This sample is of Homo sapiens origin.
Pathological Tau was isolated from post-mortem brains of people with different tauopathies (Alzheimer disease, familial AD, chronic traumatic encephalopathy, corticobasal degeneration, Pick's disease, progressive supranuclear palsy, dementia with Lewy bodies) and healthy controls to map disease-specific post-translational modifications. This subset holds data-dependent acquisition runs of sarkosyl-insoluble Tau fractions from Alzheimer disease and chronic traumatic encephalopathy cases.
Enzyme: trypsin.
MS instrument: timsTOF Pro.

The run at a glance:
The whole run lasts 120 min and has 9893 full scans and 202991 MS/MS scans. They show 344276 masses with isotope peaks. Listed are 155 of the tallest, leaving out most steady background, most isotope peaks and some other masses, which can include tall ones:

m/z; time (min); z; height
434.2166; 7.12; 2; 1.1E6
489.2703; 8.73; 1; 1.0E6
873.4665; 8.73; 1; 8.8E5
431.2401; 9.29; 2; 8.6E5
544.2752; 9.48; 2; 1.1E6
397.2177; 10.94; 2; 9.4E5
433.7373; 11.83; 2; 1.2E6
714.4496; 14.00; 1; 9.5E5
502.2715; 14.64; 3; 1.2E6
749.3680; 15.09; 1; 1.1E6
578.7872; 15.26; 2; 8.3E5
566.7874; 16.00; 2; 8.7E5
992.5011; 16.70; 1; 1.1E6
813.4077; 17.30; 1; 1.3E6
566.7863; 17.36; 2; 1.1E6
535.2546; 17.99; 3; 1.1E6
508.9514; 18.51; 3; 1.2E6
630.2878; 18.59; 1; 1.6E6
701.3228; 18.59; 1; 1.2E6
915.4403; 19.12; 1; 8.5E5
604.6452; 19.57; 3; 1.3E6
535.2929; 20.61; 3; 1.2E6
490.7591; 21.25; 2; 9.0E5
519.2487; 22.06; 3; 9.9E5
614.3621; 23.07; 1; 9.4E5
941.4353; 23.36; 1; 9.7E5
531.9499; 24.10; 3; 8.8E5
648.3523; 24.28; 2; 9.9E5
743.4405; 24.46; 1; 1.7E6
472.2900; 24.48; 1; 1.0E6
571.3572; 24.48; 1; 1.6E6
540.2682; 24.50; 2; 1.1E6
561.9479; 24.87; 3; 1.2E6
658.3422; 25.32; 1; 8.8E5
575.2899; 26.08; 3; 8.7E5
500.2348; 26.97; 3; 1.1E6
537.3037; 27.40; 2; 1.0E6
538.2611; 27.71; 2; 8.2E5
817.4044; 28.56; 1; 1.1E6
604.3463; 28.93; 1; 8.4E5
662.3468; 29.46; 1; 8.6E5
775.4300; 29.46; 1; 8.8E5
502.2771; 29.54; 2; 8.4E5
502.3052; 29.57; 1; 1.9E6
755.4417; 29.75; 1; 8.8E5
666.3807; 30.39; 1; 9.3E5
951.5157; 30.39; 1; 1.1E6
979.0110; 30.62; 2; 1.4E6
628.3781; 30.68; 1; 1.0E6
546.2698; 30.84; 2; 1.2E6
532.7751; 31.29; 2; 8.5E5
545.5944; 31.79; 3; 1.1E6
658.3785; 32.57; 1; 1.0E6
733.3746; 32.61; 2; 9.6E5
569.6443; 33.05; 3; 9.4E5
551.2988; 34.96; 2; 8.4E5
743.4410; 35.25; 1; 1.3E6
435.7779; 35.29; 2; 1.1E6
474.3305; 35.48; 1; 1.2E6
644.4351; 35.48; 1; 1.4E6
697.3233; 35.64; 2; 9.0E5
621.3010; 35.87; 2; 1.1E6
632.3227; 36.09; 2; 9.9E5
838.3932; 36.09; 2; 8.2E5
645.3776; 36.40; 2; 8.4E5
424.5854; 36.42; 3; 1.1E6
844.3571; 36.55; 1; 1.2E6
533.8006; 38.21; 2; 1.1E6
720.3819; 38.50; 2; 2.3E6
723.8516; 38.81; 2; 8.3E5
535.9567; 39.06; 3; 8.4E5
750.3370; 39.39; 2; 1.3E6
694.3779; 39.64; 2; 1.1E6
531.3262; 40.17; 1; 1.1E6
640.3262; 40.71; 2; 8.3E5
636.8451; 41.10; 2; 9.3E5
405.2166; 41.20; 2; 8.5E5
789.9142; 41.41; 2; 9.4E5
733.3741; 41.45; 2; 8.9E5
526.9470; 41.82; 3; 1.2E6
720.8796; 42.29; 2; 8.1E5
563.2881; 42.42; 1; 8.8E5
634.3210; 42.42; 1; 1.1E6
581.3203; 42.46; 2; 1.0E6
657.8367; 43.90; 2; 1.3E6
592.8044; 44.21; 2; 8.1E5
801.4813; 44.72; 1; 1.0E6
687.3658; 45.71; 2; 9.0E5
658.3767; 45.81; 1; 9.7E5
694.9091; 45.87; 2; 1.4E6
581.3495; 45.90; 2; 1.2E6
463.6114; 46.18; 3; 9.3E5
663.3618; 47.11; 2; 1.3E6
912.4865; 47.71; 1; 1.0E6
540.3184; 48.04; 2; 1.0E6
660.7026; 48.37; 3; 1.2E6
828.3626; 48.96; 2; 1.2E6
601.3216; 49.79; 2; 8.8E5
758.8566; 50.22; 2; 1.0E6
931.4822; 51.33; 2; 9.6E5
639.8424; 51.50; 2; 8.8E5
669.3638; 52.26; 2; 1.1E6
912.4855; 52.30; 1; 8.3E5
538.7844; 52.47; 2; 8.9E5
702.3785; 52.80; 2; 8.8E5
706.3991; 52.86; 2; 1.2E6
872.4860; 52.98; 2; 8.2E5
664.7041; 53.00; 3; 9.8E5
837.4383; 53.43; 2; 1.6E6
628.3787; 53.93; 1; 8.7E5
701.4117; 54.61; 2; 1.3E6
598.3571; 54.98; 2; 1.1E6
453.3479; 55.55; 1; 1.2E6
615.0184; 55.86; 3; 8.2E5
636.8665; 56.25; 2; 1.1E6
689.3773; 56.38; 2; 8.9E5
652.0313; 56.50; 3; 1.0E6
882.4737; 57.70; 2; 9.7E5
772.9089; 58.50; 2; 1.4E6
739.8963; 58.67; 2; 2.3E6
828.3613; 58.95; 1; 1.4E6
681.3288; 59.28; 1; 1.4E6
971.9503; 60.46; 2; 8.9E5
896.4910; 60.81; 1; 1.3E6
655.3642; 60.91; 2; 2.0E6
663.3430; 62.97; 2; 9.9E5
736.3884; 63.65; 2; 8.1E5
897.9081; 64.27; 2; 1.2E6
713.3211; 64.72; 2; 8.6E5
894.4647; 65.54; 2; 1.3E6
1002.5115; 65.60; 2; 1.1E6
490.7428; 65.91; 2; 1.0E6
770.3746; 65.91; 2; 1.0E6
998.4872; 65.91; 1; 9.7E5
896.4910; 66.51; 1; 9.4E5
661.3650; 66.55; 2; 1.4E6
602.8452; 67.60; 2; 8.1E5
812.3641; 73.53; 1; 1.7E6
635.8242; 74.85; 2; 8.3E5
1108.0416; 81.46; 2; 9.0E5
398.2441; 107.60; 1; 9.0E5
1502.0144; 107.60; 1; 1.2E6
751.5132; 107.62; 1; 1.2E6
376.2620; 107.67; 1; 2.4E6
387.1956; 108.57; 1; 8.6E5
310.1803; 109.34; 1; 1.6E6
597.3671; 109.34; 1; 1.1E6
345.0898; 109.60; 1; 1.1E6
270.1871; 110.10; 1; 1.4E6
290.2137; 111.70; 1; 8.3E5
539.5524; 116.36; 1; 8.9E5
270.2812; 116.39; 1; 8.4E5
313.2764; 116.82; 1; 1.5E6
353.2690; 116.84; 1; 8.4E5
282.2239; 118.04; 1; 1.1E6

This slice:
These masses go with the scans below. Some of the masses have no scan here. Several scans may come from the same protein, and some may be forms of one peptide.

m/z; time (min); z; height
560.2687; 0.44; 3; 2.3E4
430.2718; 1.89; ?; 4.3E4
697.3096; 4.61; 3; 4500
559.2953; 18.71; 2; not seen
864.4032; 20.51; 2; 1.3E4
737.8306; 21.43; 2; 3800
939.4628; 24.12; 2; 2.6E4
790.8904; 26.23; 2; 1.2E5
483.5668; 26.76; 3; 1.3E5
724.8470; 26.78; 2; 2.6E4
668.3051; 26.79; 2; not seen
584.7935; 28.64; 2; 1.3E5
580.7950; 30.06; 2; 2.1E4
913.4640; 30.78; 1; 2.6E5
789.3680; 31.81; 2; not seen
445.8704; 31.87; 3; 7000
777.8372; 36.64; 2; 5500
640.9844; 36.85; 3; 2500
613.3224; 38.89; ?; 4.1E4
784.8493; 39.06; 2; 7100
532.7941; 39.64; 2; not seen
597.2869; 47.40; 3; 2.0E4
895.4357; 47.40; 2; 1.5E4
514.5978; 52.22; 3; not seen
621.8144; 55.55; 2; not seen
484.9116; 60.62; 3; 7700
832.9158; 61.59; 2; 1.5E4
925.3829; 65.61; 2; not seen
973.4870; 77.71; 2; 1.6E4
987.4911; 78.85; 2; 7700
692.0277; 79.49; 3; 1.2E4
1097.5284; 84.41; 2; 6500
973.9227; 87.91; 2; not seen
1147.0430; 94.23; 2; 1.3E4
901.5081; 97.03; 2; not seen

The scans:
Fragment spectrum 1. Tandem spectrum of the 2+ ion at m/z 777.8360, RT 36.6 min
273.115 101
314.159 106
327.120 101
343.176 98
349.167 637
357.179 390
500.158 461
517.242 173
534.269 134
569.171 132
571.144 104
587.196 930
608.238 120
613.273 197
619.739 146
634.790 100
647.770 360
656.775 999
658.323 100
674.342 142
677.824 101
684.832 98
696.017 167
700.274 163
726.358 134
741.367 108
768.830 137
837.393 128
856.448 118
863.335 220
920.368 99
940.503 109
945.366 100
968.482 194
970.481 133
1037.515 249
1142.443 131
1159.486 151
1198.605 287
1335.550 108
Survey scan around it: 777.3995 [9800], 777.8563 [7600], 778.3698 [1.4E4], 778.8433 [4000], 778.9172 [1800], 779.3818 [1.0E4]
Leading candidate: ELPGHTGYLSC[Trioxidation]C[Propionamide]R
Confidence: 0.90
Also possible: n/a
Source protein: Guanine nucleotide-binding protein G(I)/G(S)/G(T) subunit beta-2 (GNB2, P62879) (or a close relative)
Labelled peaks:
656.775 → y_11++
587.196 → y_4+
349.167 → y_2+
500.158 → y_3+
647.770 → y_11-H2O++
1037.515 → b_10-H2O+
863.335 → y_6+
613.273 → PGHTGY internal
968.482 → b_9+
700.274 → y_5+
768.830 → prec-H2O++
534.269 → b_5+
569.171 → y_4-H2O+
837.393 → b_8-H2O+
608.238 → y_10++
920.368 → y_7+

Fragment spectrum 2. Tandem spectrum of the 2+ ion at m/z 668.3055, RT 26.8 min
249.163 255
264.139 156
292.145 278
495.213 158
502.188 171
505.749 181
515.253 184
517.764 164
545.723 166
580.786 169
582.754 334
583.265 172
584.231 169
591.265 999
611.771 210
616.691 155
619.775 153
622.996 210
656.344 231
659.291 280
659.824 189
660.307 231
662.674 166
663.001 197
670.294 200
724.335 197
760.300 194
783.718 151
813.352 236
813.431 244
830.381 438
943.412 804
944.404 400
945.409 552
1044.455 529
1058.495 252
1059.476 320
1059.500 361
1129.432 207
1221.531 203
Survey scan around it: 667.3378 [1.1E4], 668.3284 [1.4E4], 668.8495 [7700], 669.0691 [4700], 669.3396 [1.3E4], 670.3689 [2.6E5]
Leading candidate: PGHTGYLSC[Propionamide]C[Propionamide]R
Confidence: 0.90
Also possible: n/a
Source protein: Guanine nucleotide-binding protein G(I)/G(S)/G(T) subunit beta-2 (GNB2, P62879) (or a close relative)
Labelled peaks:
591.265 → y_9++
943.412 → y_7+
1044.455 → y_8+
582.754 → y_9-NH3++
659.291 → prec-H2O++
619.775 → y_10++

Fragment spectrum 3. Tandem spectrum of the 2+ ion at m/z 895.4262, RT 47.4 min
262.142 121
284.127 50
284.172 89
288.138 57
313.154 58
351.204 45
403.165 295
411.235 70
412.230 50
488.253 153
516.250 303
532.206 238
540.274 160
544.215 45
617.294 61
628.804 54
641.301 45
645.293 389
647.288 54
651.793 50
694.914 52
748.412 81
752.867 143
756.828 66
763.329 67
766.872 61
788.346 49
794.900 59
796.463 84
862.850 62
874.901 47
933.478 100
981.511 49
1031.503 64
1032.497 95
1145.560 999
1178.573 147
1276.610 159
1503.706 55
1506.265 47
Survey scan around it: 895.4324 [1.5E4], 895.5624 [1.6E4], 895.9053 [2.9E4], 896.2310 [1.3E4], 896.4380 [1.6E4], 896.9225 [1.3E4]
Leading candidate: C[Propionamide]IDLEPDNATTYVHK
Confidence: 0.99
Also possible: n/a
Source protein: Mitochondrial import receptor subunit TOM70 (TOMM70, O94826)
Labelled peaks:
1145.560 → y_10+
645.293 → b_5+
516.250 → b_4+
403.165 → b_3+
488.253 → a_4+
933.478 → y_8+
284.172 → y_2+
617.294 → a_5+
288.138 → b_2+
628.804 → y_11-H2O++

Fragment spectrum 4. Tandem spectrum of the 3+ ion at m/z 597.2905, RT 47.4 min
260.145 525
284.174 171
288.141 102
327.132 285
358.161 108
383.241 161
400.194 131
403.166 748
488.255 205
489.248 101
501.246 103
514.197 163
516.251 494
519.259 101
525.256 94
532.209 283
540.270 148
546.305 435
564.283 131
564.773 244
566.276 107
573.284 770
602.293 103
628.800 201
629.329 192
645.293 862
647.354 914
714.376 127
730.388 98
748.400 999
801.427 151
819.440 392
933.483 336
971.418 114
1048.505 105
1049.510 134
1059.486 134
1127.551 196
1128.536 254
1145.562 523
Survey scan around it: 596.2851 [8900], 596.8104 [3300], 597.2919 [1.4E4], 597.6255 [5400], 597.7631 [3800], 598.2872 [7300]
The same neutral mass as scan 3, in a different charge state and at about the same time. Shared peaks include that scan's b_2+, b_3+, b_4+, b_5+, y_2+, y_8+ and y_10+.
Leading candidate: C[Propionamide]IDLEPDNATTYVHK
Confidence: 0.99
Also possible: n/a
Source protein: Mitochondrial import receptor subunit TOM70 (TOMM70, O94826)
Labelled peaks:
748.400 → y_6+
647.354 → y_5+
645.293 → b_5+
573.284 → y_10++
403.166 → b_3+
260.145 → a_2+
1145.562 → y_10+
516.251 → b_4+
546.305 → y_4+
819.440 → y_7+
933.483 → y_8+
327.132 → PDN internal
1128.536 → y_10-NH3+
564.773 → y_10-NH3++
488.255 → a_4+
628.800 → y_11-H2O++
1127.551 → y_10-H2O+
284.174 → y_2+
383.241 → y_3+
801.427 → y_7-H2O+
1049.510 → y_9+ 13C
564.283 → y_10-H2O++
971.418 → b_8+
358.161 → DLE internal
1048.505 → y_9+
501.246 → TYVH internal
288.141 → b_2+
730.388 → y_6-H2O+

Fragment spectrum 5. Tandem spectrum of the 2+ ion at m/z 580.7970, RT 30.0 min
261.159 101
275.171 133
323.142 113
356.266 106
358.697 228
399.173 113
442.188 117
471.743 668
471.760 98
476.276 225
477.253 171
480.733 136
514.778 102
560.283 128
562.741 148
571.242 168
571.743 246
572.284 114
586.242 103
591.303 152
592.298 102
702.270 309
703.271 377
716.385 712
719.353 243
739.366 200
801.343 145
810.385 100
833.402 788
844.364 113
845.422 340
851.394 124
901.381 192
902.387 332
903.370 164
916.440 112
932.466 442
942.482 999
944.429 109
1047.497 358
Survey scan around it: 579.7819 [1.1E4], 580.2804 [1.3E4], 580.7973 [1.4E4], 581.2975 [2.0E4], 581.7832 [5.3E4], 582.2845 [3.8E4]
Leading candidate: LDVNQDSELK
Confidence: 0.99
Also possible: n/a
Source protein: Protein S100-A13 (S100A13, Q99584)
Labelled peaks:
833.402 → y_7+
932.466 → y_8+
1047.497 → y_9+
719.353 → y_6+
476.276 → y_4+
901.381 → b_8+
591.303 → y_5+
572.284 → prec-NH3++

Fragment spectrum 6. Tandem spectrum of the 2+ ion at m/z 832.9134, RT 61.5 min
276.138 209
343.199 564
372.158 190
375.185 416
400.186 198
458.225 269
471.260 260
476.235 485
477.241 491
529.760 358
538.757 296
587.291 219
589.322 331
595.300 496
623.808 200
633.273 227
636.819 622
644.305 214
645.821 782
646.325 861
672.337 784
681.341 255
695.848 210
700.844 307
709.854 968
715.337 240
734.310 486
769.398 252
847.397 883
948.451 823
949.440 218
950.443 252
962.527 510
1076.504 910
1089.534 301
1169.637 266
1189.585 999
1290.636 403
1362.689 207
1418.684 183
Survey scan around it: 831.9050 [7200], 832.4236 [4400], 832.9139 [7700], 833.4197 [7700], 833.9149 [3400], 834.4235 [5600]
Leading candidate: KAC[Propionamide]GDSTLTQITAGLD
Confidence: 0.99
Also possible: n/a
Source protein: Guanine nucleotide-binding protein G(I)/G(S)/G(T) subunit beta-2 (GNB2, P62879)
Labelled peaks:
1189.585 → b_11+
709.854 → b_14++
1076.504 → b_10+
847.397 → b_8+
646.325 → b_12++ 13C
948.451 → b_9+
672.337 → b_13-H2O++
645.821 → b_12++
636.819 → b_12-H2O++
343.199 → LTQ internal
595.300 → b_11++
734.310 → b_7+
476.235 → y_5+
375.185 → y_4+
1290.636 → b_12+
529.760 → b_10-H2O++
589.322 → y_6+
700.844 → b_14-H2O++
538.757 → b_10++
458.225 → y_5-H2O+
681.341 → b_13++
633.273 → b_6+
1418.684 → b_14+

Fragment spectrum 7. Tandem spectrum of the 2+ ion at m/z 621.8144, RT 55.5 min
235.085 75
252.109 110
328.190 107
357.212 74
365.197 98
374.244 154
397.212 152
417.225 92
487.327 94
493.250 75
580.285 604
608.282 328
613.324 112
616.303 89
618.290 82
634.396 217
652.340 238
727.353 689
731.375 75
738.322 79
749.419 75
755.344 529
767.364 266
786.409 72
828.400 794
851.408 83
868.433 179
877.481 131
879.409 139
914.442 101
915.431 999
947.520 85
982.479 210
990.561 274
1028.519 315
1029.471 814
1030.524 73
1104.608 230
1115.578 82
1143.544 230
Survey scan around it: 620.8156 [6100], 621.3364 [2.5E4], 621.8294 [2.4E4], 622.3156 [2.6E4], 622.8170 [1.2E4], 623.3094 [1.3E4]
Leading candidate: VDLSTFYQNR
Confidence: 0.99
Also possible: n/a
Source protein: Mitochondrial import receptor subunit TOM70 (TOMM70, O94826)
Labelled peaks:
915.431 → y_7+
828.400 → y_6+
727.353 → y_5+
580.285 → y_4+
1028.519 → y_8+
1143.544 → y_9+
397.212 → b_4-H2O+
328.190 → b_3+
417.225 → y_3+

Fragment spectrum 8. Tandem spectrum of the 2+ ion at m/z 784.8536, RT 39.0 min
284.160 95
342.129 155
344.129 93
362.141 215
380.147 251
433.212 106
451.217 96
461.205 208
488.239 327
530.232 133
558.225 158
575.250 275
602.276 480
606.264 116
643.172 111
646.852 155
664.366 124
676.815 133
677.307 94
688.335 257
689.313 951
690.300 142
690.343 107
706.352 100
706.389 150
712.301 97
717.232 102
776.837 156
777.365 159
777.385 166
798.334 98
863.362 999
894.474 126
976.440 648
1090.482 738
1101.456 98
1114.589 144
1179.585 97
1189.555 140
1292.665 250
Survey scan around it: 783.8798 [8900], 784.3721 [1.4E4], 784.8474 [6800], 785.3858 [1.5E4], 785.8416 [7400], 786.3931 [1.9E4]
Leading candidate: ESYVNLC[Propionamide]SNPEDK
Confidence: 0.99
Also possible: n/a
Source protein: Cullin-5 (CUL5, Q93034)
Labelled peaks:
863.362 → y_7+
689.313 → y_6+
1090.482 → y_9+
976.440 → y_8+
602.276 → y_5+
488.239 → y_4+
575.250 → b_5-H2O+
688.335 → b_6-H2O+
380.147 → b_3+
362.141 → b_3-H2O+
461.205 → b_4-H2O+
342.129 → PED internal
1189.555 → y_10+
676.815 → y_11++
706.352 → b_6+

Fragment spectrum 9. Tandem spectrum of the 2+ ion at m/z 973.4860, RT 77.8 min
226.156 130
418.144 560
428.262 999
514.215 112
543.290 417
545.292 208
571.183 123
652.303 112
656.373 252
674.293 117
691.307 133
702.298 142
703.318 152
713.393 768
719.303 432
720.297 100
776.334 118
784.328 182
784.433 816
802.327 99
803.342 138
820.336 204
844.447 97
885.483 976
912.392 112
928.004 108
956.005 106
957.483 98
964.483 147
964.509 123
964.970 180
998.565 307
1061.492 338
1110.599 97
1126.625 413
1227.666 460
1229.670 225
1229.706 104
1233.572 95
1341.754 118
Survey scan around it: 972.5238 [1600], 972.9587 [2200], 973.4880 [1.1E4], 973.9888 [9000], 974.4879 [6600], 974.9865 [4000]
Leading candidate: AC[Propionamide]GDSTLTQITAGLDPVGR
Confidence: 0.99
Also possible: n/a
Source protein: Guanine nucleotide-binding protein G(I)/G(S)/G(T) subunit beta-2 (GNB2, P62879)
Labelled peaks:
428.262 → y_4+
885.483 → y_9+
784.433 → y_8+
713.393 → y_7+
418.144 → b_4+
1227.666 → y_12+
719.303 → b_7+
543.290 → y_5+
1126.625 → y_11+
1061.492 → b_10+
998.565 → y_10+
656.373 → y_6+
964.970 → prec-NH3++
964.483 → prec-H2O++
691.307 → a_7+
1233.572 → b_12+

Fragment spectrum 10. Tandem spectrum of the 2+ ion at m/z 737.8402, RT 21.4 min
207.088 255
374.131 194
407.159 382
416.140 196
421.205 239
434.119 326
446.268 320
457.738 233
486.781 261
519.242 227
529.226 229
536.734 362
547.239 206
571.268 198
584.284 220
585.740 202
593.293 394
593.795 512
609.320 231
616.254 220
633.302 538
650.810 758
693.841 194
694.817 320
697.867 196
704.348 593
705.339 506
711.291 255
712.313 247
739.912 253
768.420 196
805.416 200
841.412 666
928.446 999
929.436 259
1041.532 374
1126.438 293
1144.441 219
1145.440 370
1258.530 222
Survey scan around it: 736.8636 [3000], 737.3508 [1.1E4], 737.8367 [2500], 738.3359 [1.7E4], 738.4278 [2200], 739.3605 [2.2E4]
Leading candidate: SSDGSLSHEEDLAK
Confidence: 0.99
Also possible: n/a
Source protein: Liprin-alpha-1 (PPFIA1, Q13136)
Labelled peaks:
928.446 → y_8+
650.810 → y_12++
841.412 → y_7+
704.348 → y_6+
593.795 → y_11++ 13C
593.293 → y_11++
1041.532 → y_9+
446.268 → y_4+
1126.438 → b_11-H2O+
421.205 → y_7++
529.226 → b_6-H2O+
519.242 → a_6+
584.284 → y_11-H2O++
616.254 → b_7-H2O+
1144.441 → b_11+
547.239 → b_6+
416.140 → b_5-H2O+

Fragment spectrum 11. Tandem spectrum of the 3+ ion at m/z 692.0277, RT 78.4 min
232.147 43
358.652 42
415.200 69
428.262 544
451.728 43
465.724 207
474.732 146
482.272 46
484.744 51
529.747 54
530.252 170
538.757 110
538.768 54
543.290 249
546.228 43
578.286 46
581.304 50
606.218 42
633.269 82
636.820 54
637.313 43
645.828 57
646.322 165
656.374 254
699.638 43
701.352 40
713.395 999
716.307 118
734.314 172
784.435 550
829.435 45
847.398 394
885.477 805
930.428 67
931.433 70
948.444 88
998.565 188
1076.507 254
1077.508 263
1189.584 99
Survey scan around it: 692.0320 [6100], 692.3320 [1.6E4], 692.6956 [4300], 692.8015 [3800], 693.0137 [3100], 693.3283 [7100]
Relative to scan 9, this peptide measures about 128.10 Da heavier. The peaks in common include scan 9's y_4+, y_5+, y_6+, y_7+, y_8+, y_9+ and y_10+. Moved by the same mass: scan 9's b_7+ to 847.398 (b_8+ here), b_10+ to 1189.584 (b_11+ here).
Leading candidate: KAC[Propionamide]GDSTLTQITAGLDPVGR
Confidence: 0.99
Also possible: n/a
Source protein: Guanine nucleotide-binding protein G(I)/G(S)/G(T) subunit beta-2 (GNB2, P62879)
Labelled peaks:
713.395 → y_7+
885.477 → y_9+
784.435 → y_8+
428.262 → y_4+
847.398 → b_8+
1077.508 → b_10+ 13C
656.374 → y_6+
1076.507 → b_10+
543.290 → y_5+
465.724 → b_9-H2O++
998.565 → y_10+
734.314 → b_7+
474.732 → b_9++
716.307 → b_7-H2O+
538.757 → b_10++
1189.584 → b_11+
948.444 → b_9+
633.269 → b_6+
931.433 → b_9-H2O+ 13C
415.200 → b_8-H2O++
930.428 → b_9-H2O+
645.828 → b_12++
636.820 → b_12-H2O++
529.747 → b_10-H2O++
637.313 → b_12-NH3++
358.652 → b_7-H2O++

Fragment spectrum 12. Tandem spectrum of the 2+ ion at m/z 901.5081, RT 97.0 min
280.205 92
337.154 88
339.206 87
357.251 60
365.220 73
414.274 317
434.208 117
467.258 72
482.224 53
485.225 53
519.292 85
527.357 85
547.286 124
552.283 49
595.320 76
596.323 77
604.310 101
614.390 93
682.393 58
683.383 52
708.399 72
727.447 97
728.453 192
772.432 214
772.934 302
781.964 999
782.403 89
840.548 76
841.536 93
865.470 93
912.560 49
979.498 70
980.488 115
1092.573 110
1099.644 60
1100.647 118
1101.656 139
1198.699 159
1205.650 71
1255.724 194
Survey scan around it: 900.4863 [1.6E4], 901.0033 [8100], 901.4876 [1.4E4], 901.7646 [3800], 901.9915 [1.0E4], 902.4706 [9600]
Leading candidate: [Gln->pyro-Glu]-QQPPLGPSSSLLSLPGLK
Confidence: 0.99
Also possible: n/a
Source protein: TBC1 domain family member 10B (TBC1D10B, Q4KMP7)
Labelled peaks:
781.964 → y_16++
414.274 → y_4+
1255.724 → y_13+
1198.699 → y_12+
1101.656 → y_11+
547.286 → b_5+
434.208 → b_4+
604.310 → b_6+
614.390 → y_6+
337.154 → b_3+
519.292 → a_5+
527.357 → y_5+
840.548 → y_8+
365.220 → PPLG internal

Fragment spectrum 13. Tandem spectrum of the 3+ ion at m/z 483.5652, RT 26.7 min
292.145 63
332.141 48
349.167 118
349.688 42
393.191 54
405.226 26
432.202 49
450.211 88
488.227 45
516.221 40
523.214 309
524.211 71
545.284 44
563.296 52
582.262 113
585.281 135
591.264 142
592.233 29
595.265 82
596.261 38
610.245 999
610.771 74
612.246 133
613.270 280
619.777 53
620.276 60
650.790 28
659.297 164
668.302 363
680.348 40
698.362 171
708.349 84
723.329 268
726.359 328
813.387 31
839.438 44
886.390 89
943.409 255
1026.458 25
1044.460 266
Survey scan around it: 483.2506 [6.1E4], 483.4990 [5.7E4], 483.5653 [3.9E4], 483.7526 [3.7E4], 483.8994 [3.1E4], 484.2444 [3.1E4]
Against scan 2, this peptide measures about 113.08 Da heavier. Recurring here: scan 2's y_7+, y_8+, y_9++ and y_10++.
Leading candidate: LPGHTGYLSC[Propionamide]C[Propionamide]R
Confidence: 0.99
Also possible: n/a
Source protein: Guanine nucleotide-binding protein G(I)/G(S)/G(T) subunit beta-2 (GNB2, P62879) (or a close relative)
Labelled peaks:
610.245 → y_4+
668.302 → y_11++
726.359 → b_7+
523.214 → y_3+
613.270 → PGHTGY internal
723.329 → y_5+
1044.460 → y_8+
943.409 → y_7+
698.362 → a_7+
659.297 → y_11-H2O++
591.264 → y_9++
349.167 → y_2+
582.262 → y_9-H2O++
886.390 → y_6+
450.211 → PGHTG internal
708.349 → b_7-H2O+
610.771 → y_10-H2O++
620.276 → y_10++ 13C
393.191 → PGHT internal
619.777 → y_10++
563.296 → b_6+
332.141 → y_2-NH3+
839.438 → b_8+
545.284 → b_6-H2O+
592.233 → y_4-H2O+
405.226 → b_4+
1026.458 → y_8-H2O+

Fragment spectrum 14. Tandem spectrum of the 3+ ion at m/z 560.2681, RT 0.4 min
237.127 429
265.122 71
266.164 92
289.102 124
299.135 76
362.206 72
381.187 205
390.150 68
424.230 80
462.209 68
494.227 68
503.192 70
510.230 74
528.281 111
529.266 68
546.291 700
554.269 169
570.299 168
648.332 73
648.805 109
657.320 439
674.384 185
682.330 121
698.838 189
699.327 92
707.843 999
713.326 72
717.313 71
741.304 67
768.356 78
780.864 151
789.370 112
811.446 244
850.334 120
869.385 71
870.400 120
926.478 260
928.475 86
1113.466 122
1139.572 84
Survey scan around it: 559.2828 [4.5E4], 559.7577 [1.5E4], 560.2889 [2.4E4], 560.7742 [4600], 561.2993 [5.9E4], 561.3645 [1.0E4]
Leading candidate: TYTC[Propionamide]NVDHKPSNTK
Confidence: 0.99
Also possible: n/a
Source protein: Immunoglobulin heavy constant gamma 2 (IGHG2, P01859) (or a close relative)
Labelled peaks:
707.843 → y_12++
546.291 → y_5+
657.320 → y_11++
237.127 → a_2+
926.478 → y_8+
811.446 → y_7+
381.187 → DHK internal
698.838 → y_12-H2O++
674.384 → y_6+
554.269 → prec-H2O+++
570.299 → y_10++
780.864 → y_13-NH3++
850.334 → b_7-H2O+
789.370 → y_13++
528.281 → y_5-H2O+
648.805 → y_11-NH3++
266.164 → HK internal
699.327 → y_12-NH3++
1139.572 → y_10+
299.135 → PSN internal
362.206 → y_3+
265.122 → b_2+
503.192 → C[Propionamide]NVD internal
529.266 → y_5-NH3+

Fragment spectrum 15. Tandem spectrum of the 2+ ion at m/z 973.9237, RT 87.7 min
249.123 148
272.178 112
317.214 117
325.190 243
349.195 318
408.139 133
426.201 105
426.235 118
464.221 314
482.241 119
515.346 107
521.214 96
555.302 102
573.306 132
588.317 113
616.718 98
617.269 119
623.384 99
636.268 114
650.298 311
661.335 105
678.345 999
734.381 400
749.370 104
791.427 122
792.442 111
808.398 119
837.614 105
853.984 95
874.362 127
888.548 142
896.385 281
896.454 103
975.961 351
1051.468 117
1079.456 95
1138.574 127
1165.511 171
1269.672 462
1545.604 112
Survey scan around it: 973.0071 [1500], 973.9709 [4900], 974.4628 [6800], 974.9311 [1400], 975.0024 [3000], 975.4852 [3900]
Leading candidate: LAGYDDFNC[Propionamide]NIWDAMK
Confidence: 0.85
Also possible: anything else [0.15]
Source protein: Guanine nucleotide-binding protein G(I)/G(S)/G(T) subunit beta-2 (GNB2, P62879)
Labelled peaks:
349.195 → y_3+
464.221 → y_4+
650.298 → y_5+
896.385 → b_8+
1165.511 → y_9+
617.269 → b_6-H2O+
1051.468 → y_8+

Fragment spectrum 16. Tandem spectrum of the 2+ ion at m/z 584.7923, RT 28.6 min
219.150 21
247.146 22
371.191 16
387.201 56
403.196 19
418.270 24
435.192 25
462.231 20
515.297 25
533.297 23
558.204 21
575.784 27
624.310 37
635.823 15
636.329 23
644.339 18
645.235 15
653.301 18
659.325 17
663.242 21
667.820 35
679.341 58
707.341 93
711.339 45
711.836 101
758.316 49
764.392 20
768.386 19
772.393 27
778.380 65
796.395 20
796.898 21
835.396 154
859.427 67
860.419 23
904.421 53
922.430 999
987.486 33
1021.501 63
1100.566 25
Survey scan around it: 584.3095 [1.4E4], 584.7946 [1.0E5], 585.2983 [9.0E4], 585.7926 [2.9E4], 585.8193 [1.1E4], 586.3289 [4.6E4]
Leading candidate: FVSGAC[Propionamide]DASIK
Confidence: 0.99
Also possible: n/a
Source protein: Guanine nucleotide-binding protein G(I)/G(S)/G(T) subunit beta-2 (GNB2, P62879)
Labelled peaks:
922.430 → y_9+
835.396 → y_8+
707.341 → y_6+
778.380 → y_7+
1021.501 → y_10+
904.421 → y_9-H2O+
575.784 → prec-H2O++
418.270 → y_4+
533.297 → y_5+
247.146 → b_2+
219.150 → a_2+
462.231 → b_5+

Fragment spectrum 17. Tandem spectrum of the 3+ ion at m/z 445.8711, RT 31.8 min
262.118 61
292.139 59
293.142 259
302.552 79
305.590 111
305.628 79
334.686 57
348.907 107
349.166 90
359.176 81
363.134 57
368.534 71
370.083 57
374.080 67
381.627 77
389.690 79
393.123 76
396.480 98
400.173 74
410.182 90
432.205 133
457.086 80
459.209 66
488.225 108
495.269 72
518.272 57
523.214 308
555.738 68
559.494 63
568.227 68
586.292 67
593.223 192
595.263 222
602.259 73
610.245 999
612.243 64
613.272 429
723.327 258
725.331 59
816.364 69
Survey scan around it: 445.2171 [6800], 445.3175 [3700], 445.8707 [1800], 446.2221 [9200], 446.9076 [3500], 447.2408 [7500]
Against scan 13, this peptide measures about 113.08 Da lighter. The peaks in common include scan 13's y_2+, y_3+, y_4+ and y_5+. Shifted by that mass: scan 13's b_4+ to 292.139 (b_3+ here), b_7+ to 613.272 (b_6+ here).
Leading candidate: PGHTGYLSC[Propionamide]C[Propionamide]R
Confidence: 0.99
Also possible: n/a
Source protein: Guanine nucleotide-binding protein G(I)/G(S)/G(T) subunit beta-2 (GNB2, P62879) (or a close relative)
Labelled peaks:
610.245 → y_4+
613.272 → b_6+
523.214 → y_3+
723.327 → y_5+
595.263 → b_6-H2O+
593.223 → y_4-NH3+
432.205 → b_5-H2O+
349.166 → y_2+
305.628 → y_4++
292.139 → b_3+

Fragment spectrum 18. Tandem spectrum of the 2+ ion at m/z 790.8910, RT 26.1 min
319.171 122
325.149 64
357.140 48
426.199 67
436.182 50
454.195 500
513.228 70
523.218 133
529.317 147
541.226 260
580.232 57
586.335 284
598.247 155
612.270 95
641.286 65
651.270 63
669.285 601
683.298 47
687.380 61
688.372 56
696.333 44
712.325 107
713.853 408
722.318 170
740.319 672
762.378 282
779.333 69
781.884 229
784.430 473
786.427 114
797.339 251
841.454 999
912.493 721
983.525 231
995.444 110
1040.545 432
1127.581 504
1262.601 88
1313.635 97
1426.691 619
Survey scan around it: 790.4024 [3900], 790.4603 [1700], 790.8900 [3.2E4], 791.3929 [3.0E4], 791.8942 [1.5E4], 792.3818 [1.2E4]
Leading candidate: no confident match

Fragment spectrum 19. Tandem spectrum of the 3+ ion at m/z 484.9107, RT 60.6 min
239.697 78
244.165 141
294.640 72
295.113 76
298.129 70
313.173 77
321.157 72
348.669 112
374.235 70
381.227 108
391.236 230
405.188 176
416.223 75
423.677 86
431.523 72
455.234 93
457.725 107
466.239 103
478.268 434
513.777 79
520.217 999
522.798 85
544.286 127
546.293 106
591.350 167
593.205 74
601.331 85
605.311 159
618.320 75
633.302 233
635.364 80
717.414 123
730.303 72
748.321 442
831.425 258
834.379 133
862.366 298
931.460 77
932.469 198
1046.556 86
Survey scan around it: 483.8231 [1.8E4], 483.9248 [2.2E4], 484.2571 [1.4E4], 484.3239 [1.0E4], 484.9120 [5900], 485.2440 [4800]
Leading candidate: LQAFSAAIESC[Propionamide]NK
Confidence: 0.60
Also possible: anything else [0.40]
Source protein: Peptidyl-prolyl cis-trans isomerase FKBP4 (FKBP4, Q02790), if the peptide is right
Labelled peaks:
618.320 → b_6+

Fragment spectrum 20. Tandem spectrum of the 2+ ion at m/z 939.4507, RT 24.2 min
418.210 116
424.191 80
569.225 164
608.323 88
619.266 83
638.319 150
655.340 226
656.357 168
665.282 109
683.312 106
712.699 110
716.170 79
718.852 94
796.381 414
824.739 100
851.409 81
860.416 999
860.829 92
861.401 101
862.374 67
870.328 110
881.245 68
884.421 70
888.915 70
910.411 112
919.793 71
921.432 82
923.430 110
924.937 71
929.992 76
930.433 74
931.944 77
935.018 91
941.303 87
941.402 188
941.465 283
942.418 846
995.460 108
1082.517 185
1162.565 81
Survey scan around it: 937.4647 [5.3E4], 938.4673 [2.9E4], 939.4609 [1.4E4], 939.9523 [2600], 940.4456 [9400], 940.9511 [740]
Leading candidate: TGP[Oxidation]P[Oxidation]GPSGISGP[Oxidation]P[Oxidation]GPP[Oxidation]GP[Oxidation]AGK
Confidence: 0.15
Also possible: TGP[Oxidation]P[Oxidation]GPSGISGP[Oxidation]P[Oxidation]GP[Oxidation]P[Oxidation]GPAGK [0.15]; anything else [0.70]
Localization is not certain.
Source protein: Collagen alpha-2(I) chain (COL1A2, P08123), if the peptide is right
Labelled peaks, taking the likeliest candidate:
860.416 → y_19++
796.381 → b_9+
655.340 → y_7+
1082.517 → y_12+
638.319 → y_7-NH3+
665.282 → b_8-H2O+
995.460 → y_11+
683.312 → b_8+
718.852 → y_16++
921.432 → y_10-NH3+
851.409 → y_19-H2O++
424.191 → b_5-H2O+
930.433 → prec-H2O++
888.915 → y_20++

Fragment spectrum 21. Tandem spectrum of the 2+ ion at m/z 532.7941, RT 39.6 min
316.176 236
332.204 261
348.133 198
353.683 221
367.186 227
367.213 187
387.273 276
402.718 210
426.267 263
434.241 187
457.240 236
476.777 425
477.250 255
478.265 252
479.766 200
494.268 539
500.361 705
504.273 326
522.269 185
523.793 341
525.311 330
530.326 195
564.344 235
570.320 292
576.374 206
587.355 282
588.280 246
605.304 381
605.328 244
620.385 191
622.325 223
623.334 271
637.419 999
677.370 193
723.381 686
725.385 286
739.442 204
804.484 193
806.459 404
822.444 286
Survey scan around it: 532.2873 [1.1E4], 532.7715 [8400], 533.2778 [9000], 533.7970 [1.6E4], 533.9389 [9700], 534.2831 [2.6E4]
Leading candidate: ELVTQQLPH
Confidence: 0.99
Also possible: n/a
Source protein: Protein S100-A13 (S100A13, Q99584)
Labelled peaks:
723.381 → y_6+
494.268 → y_4+
605.304 → y_5-NH3+
523.793 → prec-H2O++
822.444 → y_7+
477.250 → y_4-NH3+
457.240 → VTQQ internal
622.325 → y_5+
353.683 → y_6-NH3++
402.718 → y_7-H2O++

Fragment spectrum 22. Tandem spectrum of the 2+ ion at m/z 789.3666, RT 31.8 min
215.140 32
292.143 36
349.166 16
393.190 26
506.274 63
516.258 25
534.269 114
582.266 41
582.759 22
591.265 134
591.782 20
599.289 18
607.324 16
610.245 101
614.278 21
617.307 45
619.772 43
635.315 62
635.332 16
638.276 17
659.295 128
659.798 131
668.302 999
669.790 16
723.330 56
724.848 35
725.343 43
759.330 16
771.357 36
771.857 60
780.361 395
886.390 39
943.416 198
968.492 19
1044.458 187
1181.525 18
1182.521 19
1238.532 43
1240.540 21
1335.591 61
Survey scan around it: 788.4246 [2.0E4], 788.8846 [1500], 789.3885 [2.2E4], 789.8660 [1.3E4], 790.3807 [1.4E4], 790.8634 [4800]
Compared with scan 1, the neutral mass is about 23.06 Da heavier. Shared peaks include that scan's b_5+, b_9+ and y_2+. Moved by the same mass, divided by the ion's charge: scan 1's y_4+ to 610.245, y_5+ to 723.330, y_6+ to 886.390, y_7+ to 943.416, y_10++ to 619.772.
Leading candidate: ELPGHTGYLSC[Propionamide]C[Propionamide]R
Confidence: 0.99
Also possible: n/a
Source protein: Guanine nucleotide-binding protein G(I)/G(S)/G(T) subunit beta-2 (GNB2, P62879) (or a close relative)
Labelled peaks:
668.302 → y_11++
780.361 → prec-H2O++
943.416 → y_7+
1044.458 → y_8+
591.265 → y_9++
659.798 → y_11-NH3++
659.295 → y_11-H2O++
534.269 → b_5+
610.245 → y_4+
506.274 → a_5+
635.315 → b_6+
1335.591 → y_11+
723.330 → y_5+
617.307 → b_6-H2O+
619.772 → y_10++
1238.532 → y_10+
725.343 → y_12++ 13C
582.266 → y_9-H2O++
886.390 → y_6+
292.143 → PGH internal
724.848 → y_12++
215.140 → a_2+
393.190 → PGHT internal
516.258 → b_5-H2O+
582.759 → y_9-NH3++
1182.521 → y_9+ 13C
968.492 → b_9+
1181.525 → y_9+
607.324 → a_6+
349.166 → y_2+

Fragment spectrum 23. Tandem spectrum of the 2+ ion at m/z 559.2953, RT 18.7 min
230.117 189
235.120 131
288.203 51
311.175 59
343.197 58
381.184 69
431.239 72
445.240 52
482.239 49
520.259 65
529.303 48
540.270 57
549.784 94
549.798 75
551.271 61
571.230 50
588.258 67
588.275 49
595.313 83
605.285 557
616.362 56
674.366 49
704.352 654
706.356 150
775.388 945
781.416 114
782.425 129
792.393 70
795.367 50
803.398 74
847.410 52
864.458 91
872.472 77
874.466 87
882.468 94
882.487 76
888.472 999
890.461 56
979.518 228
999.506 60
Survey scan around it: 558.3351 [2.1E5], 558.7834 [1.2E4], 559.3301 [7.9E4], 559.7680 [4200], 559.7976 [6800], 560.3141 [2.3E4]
Leading candidate: TQLAVC[Propionamide]QQR
Confidence: 0.99
Also possible: n/a
Source protein: Peptidyl-prolyl cis-trans isomerase FKBP4 (FKBP4, Q02790)
Labelled peaks:
888.472 → y_7+
775.388 → y_6+
704.352 → y_5+
605.285 → y_4+
230.117 → b_2+
431.239 → y_3+
588.258 → y_4-NH3+
999.506 → y_8-NH3+
343.197 → b_3+

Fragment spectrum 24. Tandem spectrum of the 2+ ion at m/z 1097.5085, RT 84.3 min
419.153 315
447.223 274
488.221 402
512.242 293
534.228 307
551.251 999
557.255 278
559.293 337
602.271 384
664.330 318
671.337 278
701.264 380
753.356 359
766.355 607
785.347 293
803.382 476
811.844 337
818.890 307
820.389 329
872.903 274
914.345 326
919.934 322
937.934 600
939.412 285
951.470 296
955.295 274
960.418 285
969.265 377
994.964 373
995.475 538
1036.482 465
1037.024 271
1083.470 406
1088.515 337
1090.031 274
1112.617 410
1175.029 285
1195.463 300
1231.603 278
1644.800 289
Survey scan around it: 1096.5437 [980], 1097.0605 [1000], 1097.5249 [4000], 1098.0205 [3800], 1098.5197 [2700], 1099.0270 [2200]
Leading candidate: ADQELLMYSHDNIIC[Propionamide]GITS
Confidence: 0.60
Also possible: anything else [0.40]
Source protein: Guanine nucleotide-binding protein G(I)/G(S)/G(T) subunit beta-2 (GNB2, P62879), if the peptide is right
Labelled peaks:
551.251 → y_5+
937.934 → b_16++
995.475 → y_17-H2O++
1036.482 → b_18-NH3++
1088.515 → prec-H2O++
664.330 → y_6+
557.255 → b_5+

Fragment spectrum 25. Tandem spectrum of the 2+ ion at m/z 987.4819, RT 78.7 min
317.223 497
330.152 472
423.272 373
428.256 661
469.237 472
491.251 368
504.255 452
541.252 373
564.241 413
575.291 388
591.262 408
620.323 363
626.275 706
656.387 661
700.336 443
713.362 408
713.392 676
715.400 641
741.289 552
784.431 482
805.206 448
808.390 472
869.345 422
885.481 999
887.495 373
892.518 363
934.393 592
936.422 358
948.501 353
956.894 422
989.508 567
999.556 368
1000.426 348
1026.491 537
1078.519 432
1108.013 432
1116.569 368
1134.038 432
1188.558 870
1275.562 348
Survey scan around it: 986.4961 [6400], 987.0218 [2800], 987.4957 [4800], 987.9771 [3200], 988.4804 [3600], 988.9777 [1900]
Leading candidate: [Formyl]-AC[Propionamide]GDSTLTQITAGLDPVGR
Confidence: 0.35
Also possible: anything else [0.65]
Source protein: Guanine nucleotide-binding protein G(I)/G(S)/G(T) subunit beta-2 (GNB2, P62879), if the peptide is right
Labelled peaks:
885.481 → y_9+
713.392 → y_7+
428.256 → y_4+
784.431 → y_8+

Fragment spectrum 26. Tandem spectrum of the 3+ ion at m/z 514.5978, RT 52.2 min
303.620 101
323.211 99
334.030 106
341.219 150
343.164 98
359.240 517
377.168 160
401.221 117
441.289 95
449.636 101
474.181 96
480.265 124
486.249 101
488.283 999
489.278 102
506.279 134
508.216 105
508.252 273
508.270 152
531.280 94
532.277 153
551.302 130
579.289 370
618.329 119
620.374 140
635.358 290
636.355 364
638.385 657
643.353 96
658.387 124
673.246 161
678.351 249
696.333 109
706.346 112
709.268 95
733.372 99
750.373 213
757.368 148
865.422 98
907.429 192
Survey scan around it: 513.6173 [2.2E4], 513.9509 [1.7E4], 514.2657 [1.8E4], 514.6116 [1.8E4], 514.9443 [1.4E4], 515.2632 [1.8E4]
Leading candidate: GEAHLAVNDFELAR
Confidence: 0.99
Also possible: n/a
Source protein: Peptidyl-prolyl cis-trans isomerase FKBP4 (FKBP4, Q02790)
Labelled peaks:
488.283 → y_4+
359.240 → y_3+
579.289 → b_6+
508.252 → b_5+
678.351 → b_7+
750.373 → y_6+
907.429 → b_9+
618.329 → y_5-NH3+
Another precursor seems to contribute: SKESVPEFPLSPPK, charge 3, m/z 514.61; its peaks: y_3+ 341.219, b_5+ 531.280, y_6+ 638.385, b_7+ 757.368

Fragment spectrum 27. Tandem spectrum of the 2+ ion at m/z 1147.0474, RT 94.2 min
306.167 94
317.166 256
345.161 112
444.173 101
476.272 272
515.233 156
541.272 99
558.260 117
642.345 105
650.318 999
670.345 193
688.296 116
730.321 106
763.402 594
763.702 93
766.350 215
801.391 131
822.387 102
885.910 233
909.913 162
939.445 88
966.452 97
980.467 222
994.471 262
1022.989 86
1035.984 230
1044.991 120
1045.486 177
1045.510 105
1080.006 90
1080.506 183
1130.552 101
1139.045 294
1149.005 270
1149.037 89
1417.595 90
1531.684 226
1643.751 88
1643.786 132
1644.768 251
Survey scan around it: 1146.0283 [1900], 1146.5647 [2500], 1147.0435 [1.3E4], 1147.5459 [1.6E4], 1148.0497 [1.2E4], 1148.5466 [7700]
Leading candidate: ADQELLMYSHDNIIC[Propionamide]GITSV
Confidence: 0.90
Also possible: n/a
Source protein: Guanine nucleotide-binding protein G(I)/G(S)/G(T) subunit beta-2 (GNB2, P62879)
Labelled peaks:
650.318 → y_6+
763.402 → y_7+
476.272 → y_5+
994.471 → b_17++
1035.984 → b_18-H2O++
670.345 → b_6+
1080.506 → b_19-NH3++ 13C
1045.486 → b_18++ 13C
1643.786 → b_14+
801.391 → b_7+
1044.991 → b_18++
345.161 → IC[Propionamide]G internal
642.345 → a_6+
1045.510 → y_18-NH3++
822.387 → b_14++
444.173 → b_4+
306.167 → y_3+
1080.006 → b_19-NH3++
1417.595 → b_12+

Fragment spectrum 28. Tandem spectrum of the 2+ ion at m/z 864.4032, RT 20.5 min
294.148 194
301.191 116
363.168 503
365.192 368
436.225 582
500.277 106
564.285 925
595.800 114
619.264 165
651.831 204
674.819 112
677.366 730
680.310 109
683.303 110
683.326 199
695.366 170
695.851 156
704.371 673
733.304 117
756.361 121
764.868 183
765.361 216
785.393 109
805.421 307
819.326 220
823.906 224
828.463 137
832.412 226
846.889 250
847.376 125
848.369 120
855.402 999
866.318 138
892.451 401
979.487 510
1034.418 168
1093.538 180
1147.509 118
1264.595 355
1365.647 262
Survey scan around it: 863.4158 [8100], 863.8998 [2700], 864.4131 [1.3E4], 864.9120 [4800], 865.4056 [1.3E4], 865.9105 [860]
Leading candidate: QAYTGNNSSQIQAAM[Oxidation]K
Confidence: 0.99
Also possible: n/a
Source protein: Mitochondrial import receptor subunit TOM70 (TOMM70, O94826)
Labelled peaks:
855.402 → prec-H2O++
564.285 → y_5+
677.366 → y_6+
436.225 → y_4+
979.487 → y_9+
363.168 → b_3+
892.451 → y_8+
365.192 → y_3+
1264.595 → y_12+
805.421 → y_7+
1365.647 → y_13+
832.412 → prec-CH4SO++
819.326 → b_8-NH3+
683.326 → y_13++
294.148 → y_2+
764.868 → y_14++
1093.538 → y_10+
1034.418 → b_10-NH3+
828.463 → y_8-CH4SO+
1147.509 → b_11-NH3+
674.819 → y_13-NH3++

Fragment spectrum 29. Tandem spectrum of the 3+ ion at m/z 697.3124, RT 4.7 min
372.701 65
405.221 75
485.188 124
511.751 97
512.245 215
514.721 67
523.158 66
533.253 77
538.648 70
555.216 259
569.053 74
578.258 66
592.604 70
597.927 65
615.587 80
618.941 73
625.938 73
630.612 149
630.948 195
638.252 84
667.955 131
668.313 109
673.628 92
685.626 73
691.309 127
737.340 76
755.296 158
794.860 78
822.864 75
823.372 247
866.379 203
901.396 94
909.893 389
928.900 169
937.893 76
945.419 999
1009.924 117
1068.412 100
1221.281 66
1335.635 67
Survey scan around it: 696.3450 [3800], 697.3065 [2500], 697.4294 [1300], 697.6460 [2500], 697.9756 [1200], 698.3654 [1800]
Leading candidate: AEASSGDHPTDTEMKEEQK
Confidence: 0.90
Also possible: n/a
Source protein: Peptidyl-prolyl cis-trans isomerase FKBP4 (FKBP4, Q02790)
Labelled peaks:
945.419 → y_17++
909.893 → y_16++
866.379 → y_15++
630.948 → y_17+++ 13C
755.296 → b_8+
630.612 → y_17+++
691.309 → prec-H2O+++
1009.924 → y_18++
668.313 → y_11++
1068.412 → b_11+
511.751 → y_8++
901.396 → y_16-NH3++
673.628 → y_18+++
533.253 → y_4+
822.864 → y_14++
1335.635 → y_11+

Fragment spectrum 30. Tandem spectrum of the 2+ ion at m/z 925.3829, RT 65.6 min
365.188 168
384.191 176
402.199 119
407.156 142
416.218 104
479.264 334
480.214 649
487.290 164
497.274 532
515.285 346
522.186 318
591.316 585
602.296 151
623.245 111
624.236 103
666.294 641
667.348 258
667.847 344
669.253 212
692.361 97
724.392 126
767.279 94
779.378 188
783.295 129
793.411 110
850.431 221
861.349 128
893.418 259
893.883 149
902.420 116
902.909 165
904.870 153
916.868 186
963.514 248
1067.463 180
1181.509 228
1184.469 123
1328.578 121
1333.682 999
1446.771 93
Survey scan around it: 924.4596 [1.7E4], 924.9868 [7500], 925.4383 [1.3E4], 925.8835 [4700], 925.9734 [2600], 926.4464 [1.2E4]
Leading candidate: AGYDDFNC[Propionamide]NIWDAM[Oxidation]K
Confidence: 0.99
Also possible: n/a
Source protein: Guanine nucleotide-binding protein G(I)/G(S)/G(T) subunit beta-2 (GNB2, P62879)
Labelled peaks:
480.214 → y_4+
666.294 → y_5+
522.186 → b_5+
893.418 → y_7+
1181.509 → y_9+
669.253 → b_6+
779.378 → y_6+
916.868 → prec-NH3++
1067.463 → y_8+
365.188 → y_3+
602.296 → y_5-CH4SO+
407.156 → b_4+
783.295 → b_7+
861.349 → y_13++
1184.469 → b_10+
1328.578 → y_10+
416.218 → y_4-CH4SO+

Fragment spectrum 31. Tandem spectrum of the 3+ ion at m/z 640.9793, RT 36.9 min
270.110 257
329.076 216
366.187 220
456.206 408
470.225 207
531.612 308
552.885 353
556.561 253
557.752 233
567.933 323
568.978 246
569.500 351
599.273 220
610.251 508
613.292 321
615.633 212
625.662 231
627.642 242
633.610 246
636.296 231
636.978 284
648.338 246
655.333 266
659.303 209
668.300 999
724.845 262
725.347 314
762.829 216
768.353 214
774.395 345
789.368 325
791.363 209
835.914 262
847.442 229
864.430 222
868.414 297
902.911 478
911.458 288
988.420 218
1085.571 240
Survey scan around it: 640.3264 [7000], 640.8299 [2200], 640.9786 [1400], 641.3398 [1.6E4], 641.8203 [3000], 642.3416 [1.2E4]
Leading candidate: VSRELPGHTGYLSC[Propionamide]C[Propionamide]R picked at isotope +1
Confidence: 0.60
Also possible: anything else [0.40]
Source protein: Guanine nucleotide-binding protein G(I)/G(S)/G(T) subunit beta-2 (GNB2, P62879) (or a close relative), if the peptide is right
Labelled peaks:
668.300 → y_11++
610.251 → y_4+
789.368 → y_13++
725.347 → y_12++ 13C
724.845 → y_12++
659.303 → y_11-H2O++

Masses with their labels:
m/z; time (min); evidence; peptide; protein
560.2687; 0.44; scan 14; TYTC[Propionamide]NVDHKPSNTK; IGHG2 (or a close relative)
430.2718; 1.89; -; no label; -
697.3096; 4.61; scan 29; AEASSGDHPTDTEMKEEQK; FKBP4
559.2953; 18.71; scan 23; TQLAVC[Propionamide]QQR; FKBP4
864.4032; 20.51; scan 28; QAYTGNNSSQIQAAM[Oxidation]K; TOMM70
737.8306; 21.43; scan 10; SSDGSLSHEEDLAK; PPFIA1
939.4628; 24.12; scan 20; TGP[Oxidation]P[Oxidation]GPSGISGP[Oxidation]P[Oxidation]GPP[Oxidation]GP[Oxidation]AGK (only a guess); COL1A2, if the peptide is right
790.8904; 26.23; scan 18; no label; -
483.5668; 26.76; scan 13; LPGHTGYLSC[Propionamide]C[Propionamide]R; GNB2 (or a close relative)
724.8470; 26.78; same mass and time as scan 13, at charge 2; LPGHTGYLSC[Propionamide]C[Propionamide]R; GNB2 (or a close relative)
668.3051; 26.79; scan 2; PGHTGYLSC[Propionamide]C[Propionamide]R; GNB2 (or a close relative)
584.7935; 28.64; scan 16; FVSGAC[Propionamide]DASIK; GNB2
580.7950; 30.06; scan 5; LDVNQDSELK; S100A13
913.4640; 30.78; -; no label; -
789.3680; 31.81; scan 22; ELPGHTGYLSC[Propionamide]C[Propionamide]R; GNB2 (or a close relative)
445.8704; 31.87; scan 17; PGHTGYLSC[Propionamide]C[Propionamide]R; GNB2 (or a close relative)
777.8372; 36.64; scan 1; ELPGHTGYLSC[Trioxidation]C[Propionamide]R; GNB2 (or a close relative)
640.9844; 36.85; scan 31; VSRELPGHTGYLSC[Propionamide]C[Propionamide]R picked at isotope +1 (uncertain); GNB2 (or a close relative), if the peptide is right
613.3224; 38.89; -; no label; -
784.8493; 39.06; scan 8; ESYVNLC[Propionamide]SNPEDK; CUL5
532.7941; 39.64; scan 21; ELVTQQLPH; S100A13
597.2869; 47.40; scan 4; C[Propionamide]IDLEPDNATTYVHK; TOMM70
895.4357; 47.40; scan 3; C[Propionamide]IDLEPDNATTYVHK; TOMM70
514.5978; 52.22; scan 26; GEAHLAVNDFELAR; FKBP4
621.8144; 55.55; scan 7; VDLSTFYQNR; TOMM70
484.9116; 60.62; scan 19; LQAFSAAIESC[Propionamide]NK (uncertain); FKBP4, if the peptide is right
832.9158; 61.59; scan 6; KAC[Propionamide]GDSTLTQITAGLD; GNB2
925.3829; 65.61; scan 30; AGYDDFNC[Propionamide]NIWDAM[Oxidation]K; GNB2
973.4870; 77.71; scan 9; AC[Propionamide]GDSTLTQITAGLDPVGR; GNB2
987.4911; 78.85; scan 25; [Formyl]-AC[Propionamide]GDSTLTQITAGLDPVGR (only a guess); GNB2, if the peptide is right
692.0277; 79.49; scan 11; KAC[Propionamide]GDSTLTQITAGLDPVGR; GNB2
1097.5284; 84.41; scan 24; ADQELLMYSHDNIIC[Propionamide]GITS (uncertain); GNB2, if the peptide is right
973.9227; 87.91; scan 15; LAGYDDFNC[Propionamide]NIWDAMK; GNB2
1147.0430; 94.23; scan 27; ADQELLMYSHDNIIC[Propionamide]GITSV; GNB2
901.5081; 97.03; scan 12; [Gln->pyro-Glu]-QQPPLGPSSSLLSLPGLK; TBC1D10B

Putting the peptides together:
- Scans 1, 2, 6, 9, 11, 13, 15, 16, 17, 22, 27 and 30: 10 peptides of Guanine nucleotide-binding protein G(I)/G(S)/G(T) subunit beta-2 (GNB2, P62879). These scans cover residues 23-42, 138-150, 199-209, 257-276 and 286-301 of its 340 residues. 3 of the peptides could also come from a close relative. Scans 24, 25 and 31 may belong here too.
- Scans 3, 4, 7 and 28: 3 peptides of Mitochondrial import receptor subunit TOM70 (TOMM70, O94826). These scans cover residues 150-159, 448-463 and 502-516 of its 608 residues.
- Scans 5 and 21: 2 peptides of Protein S100-A13 (S100A13, Q99584). These scans cover residues 40-48 and 63-72 of its 98 residues.
- Scans 23, 26 and 29: 3 peptides of Peptidyl-prolyl cis-trans isomerase FKBP4 (FKBP4, Q02790). These scans cover residues 360-373, 391-399 and 427-445 of its 459 residues. Scan 19 may belong here too.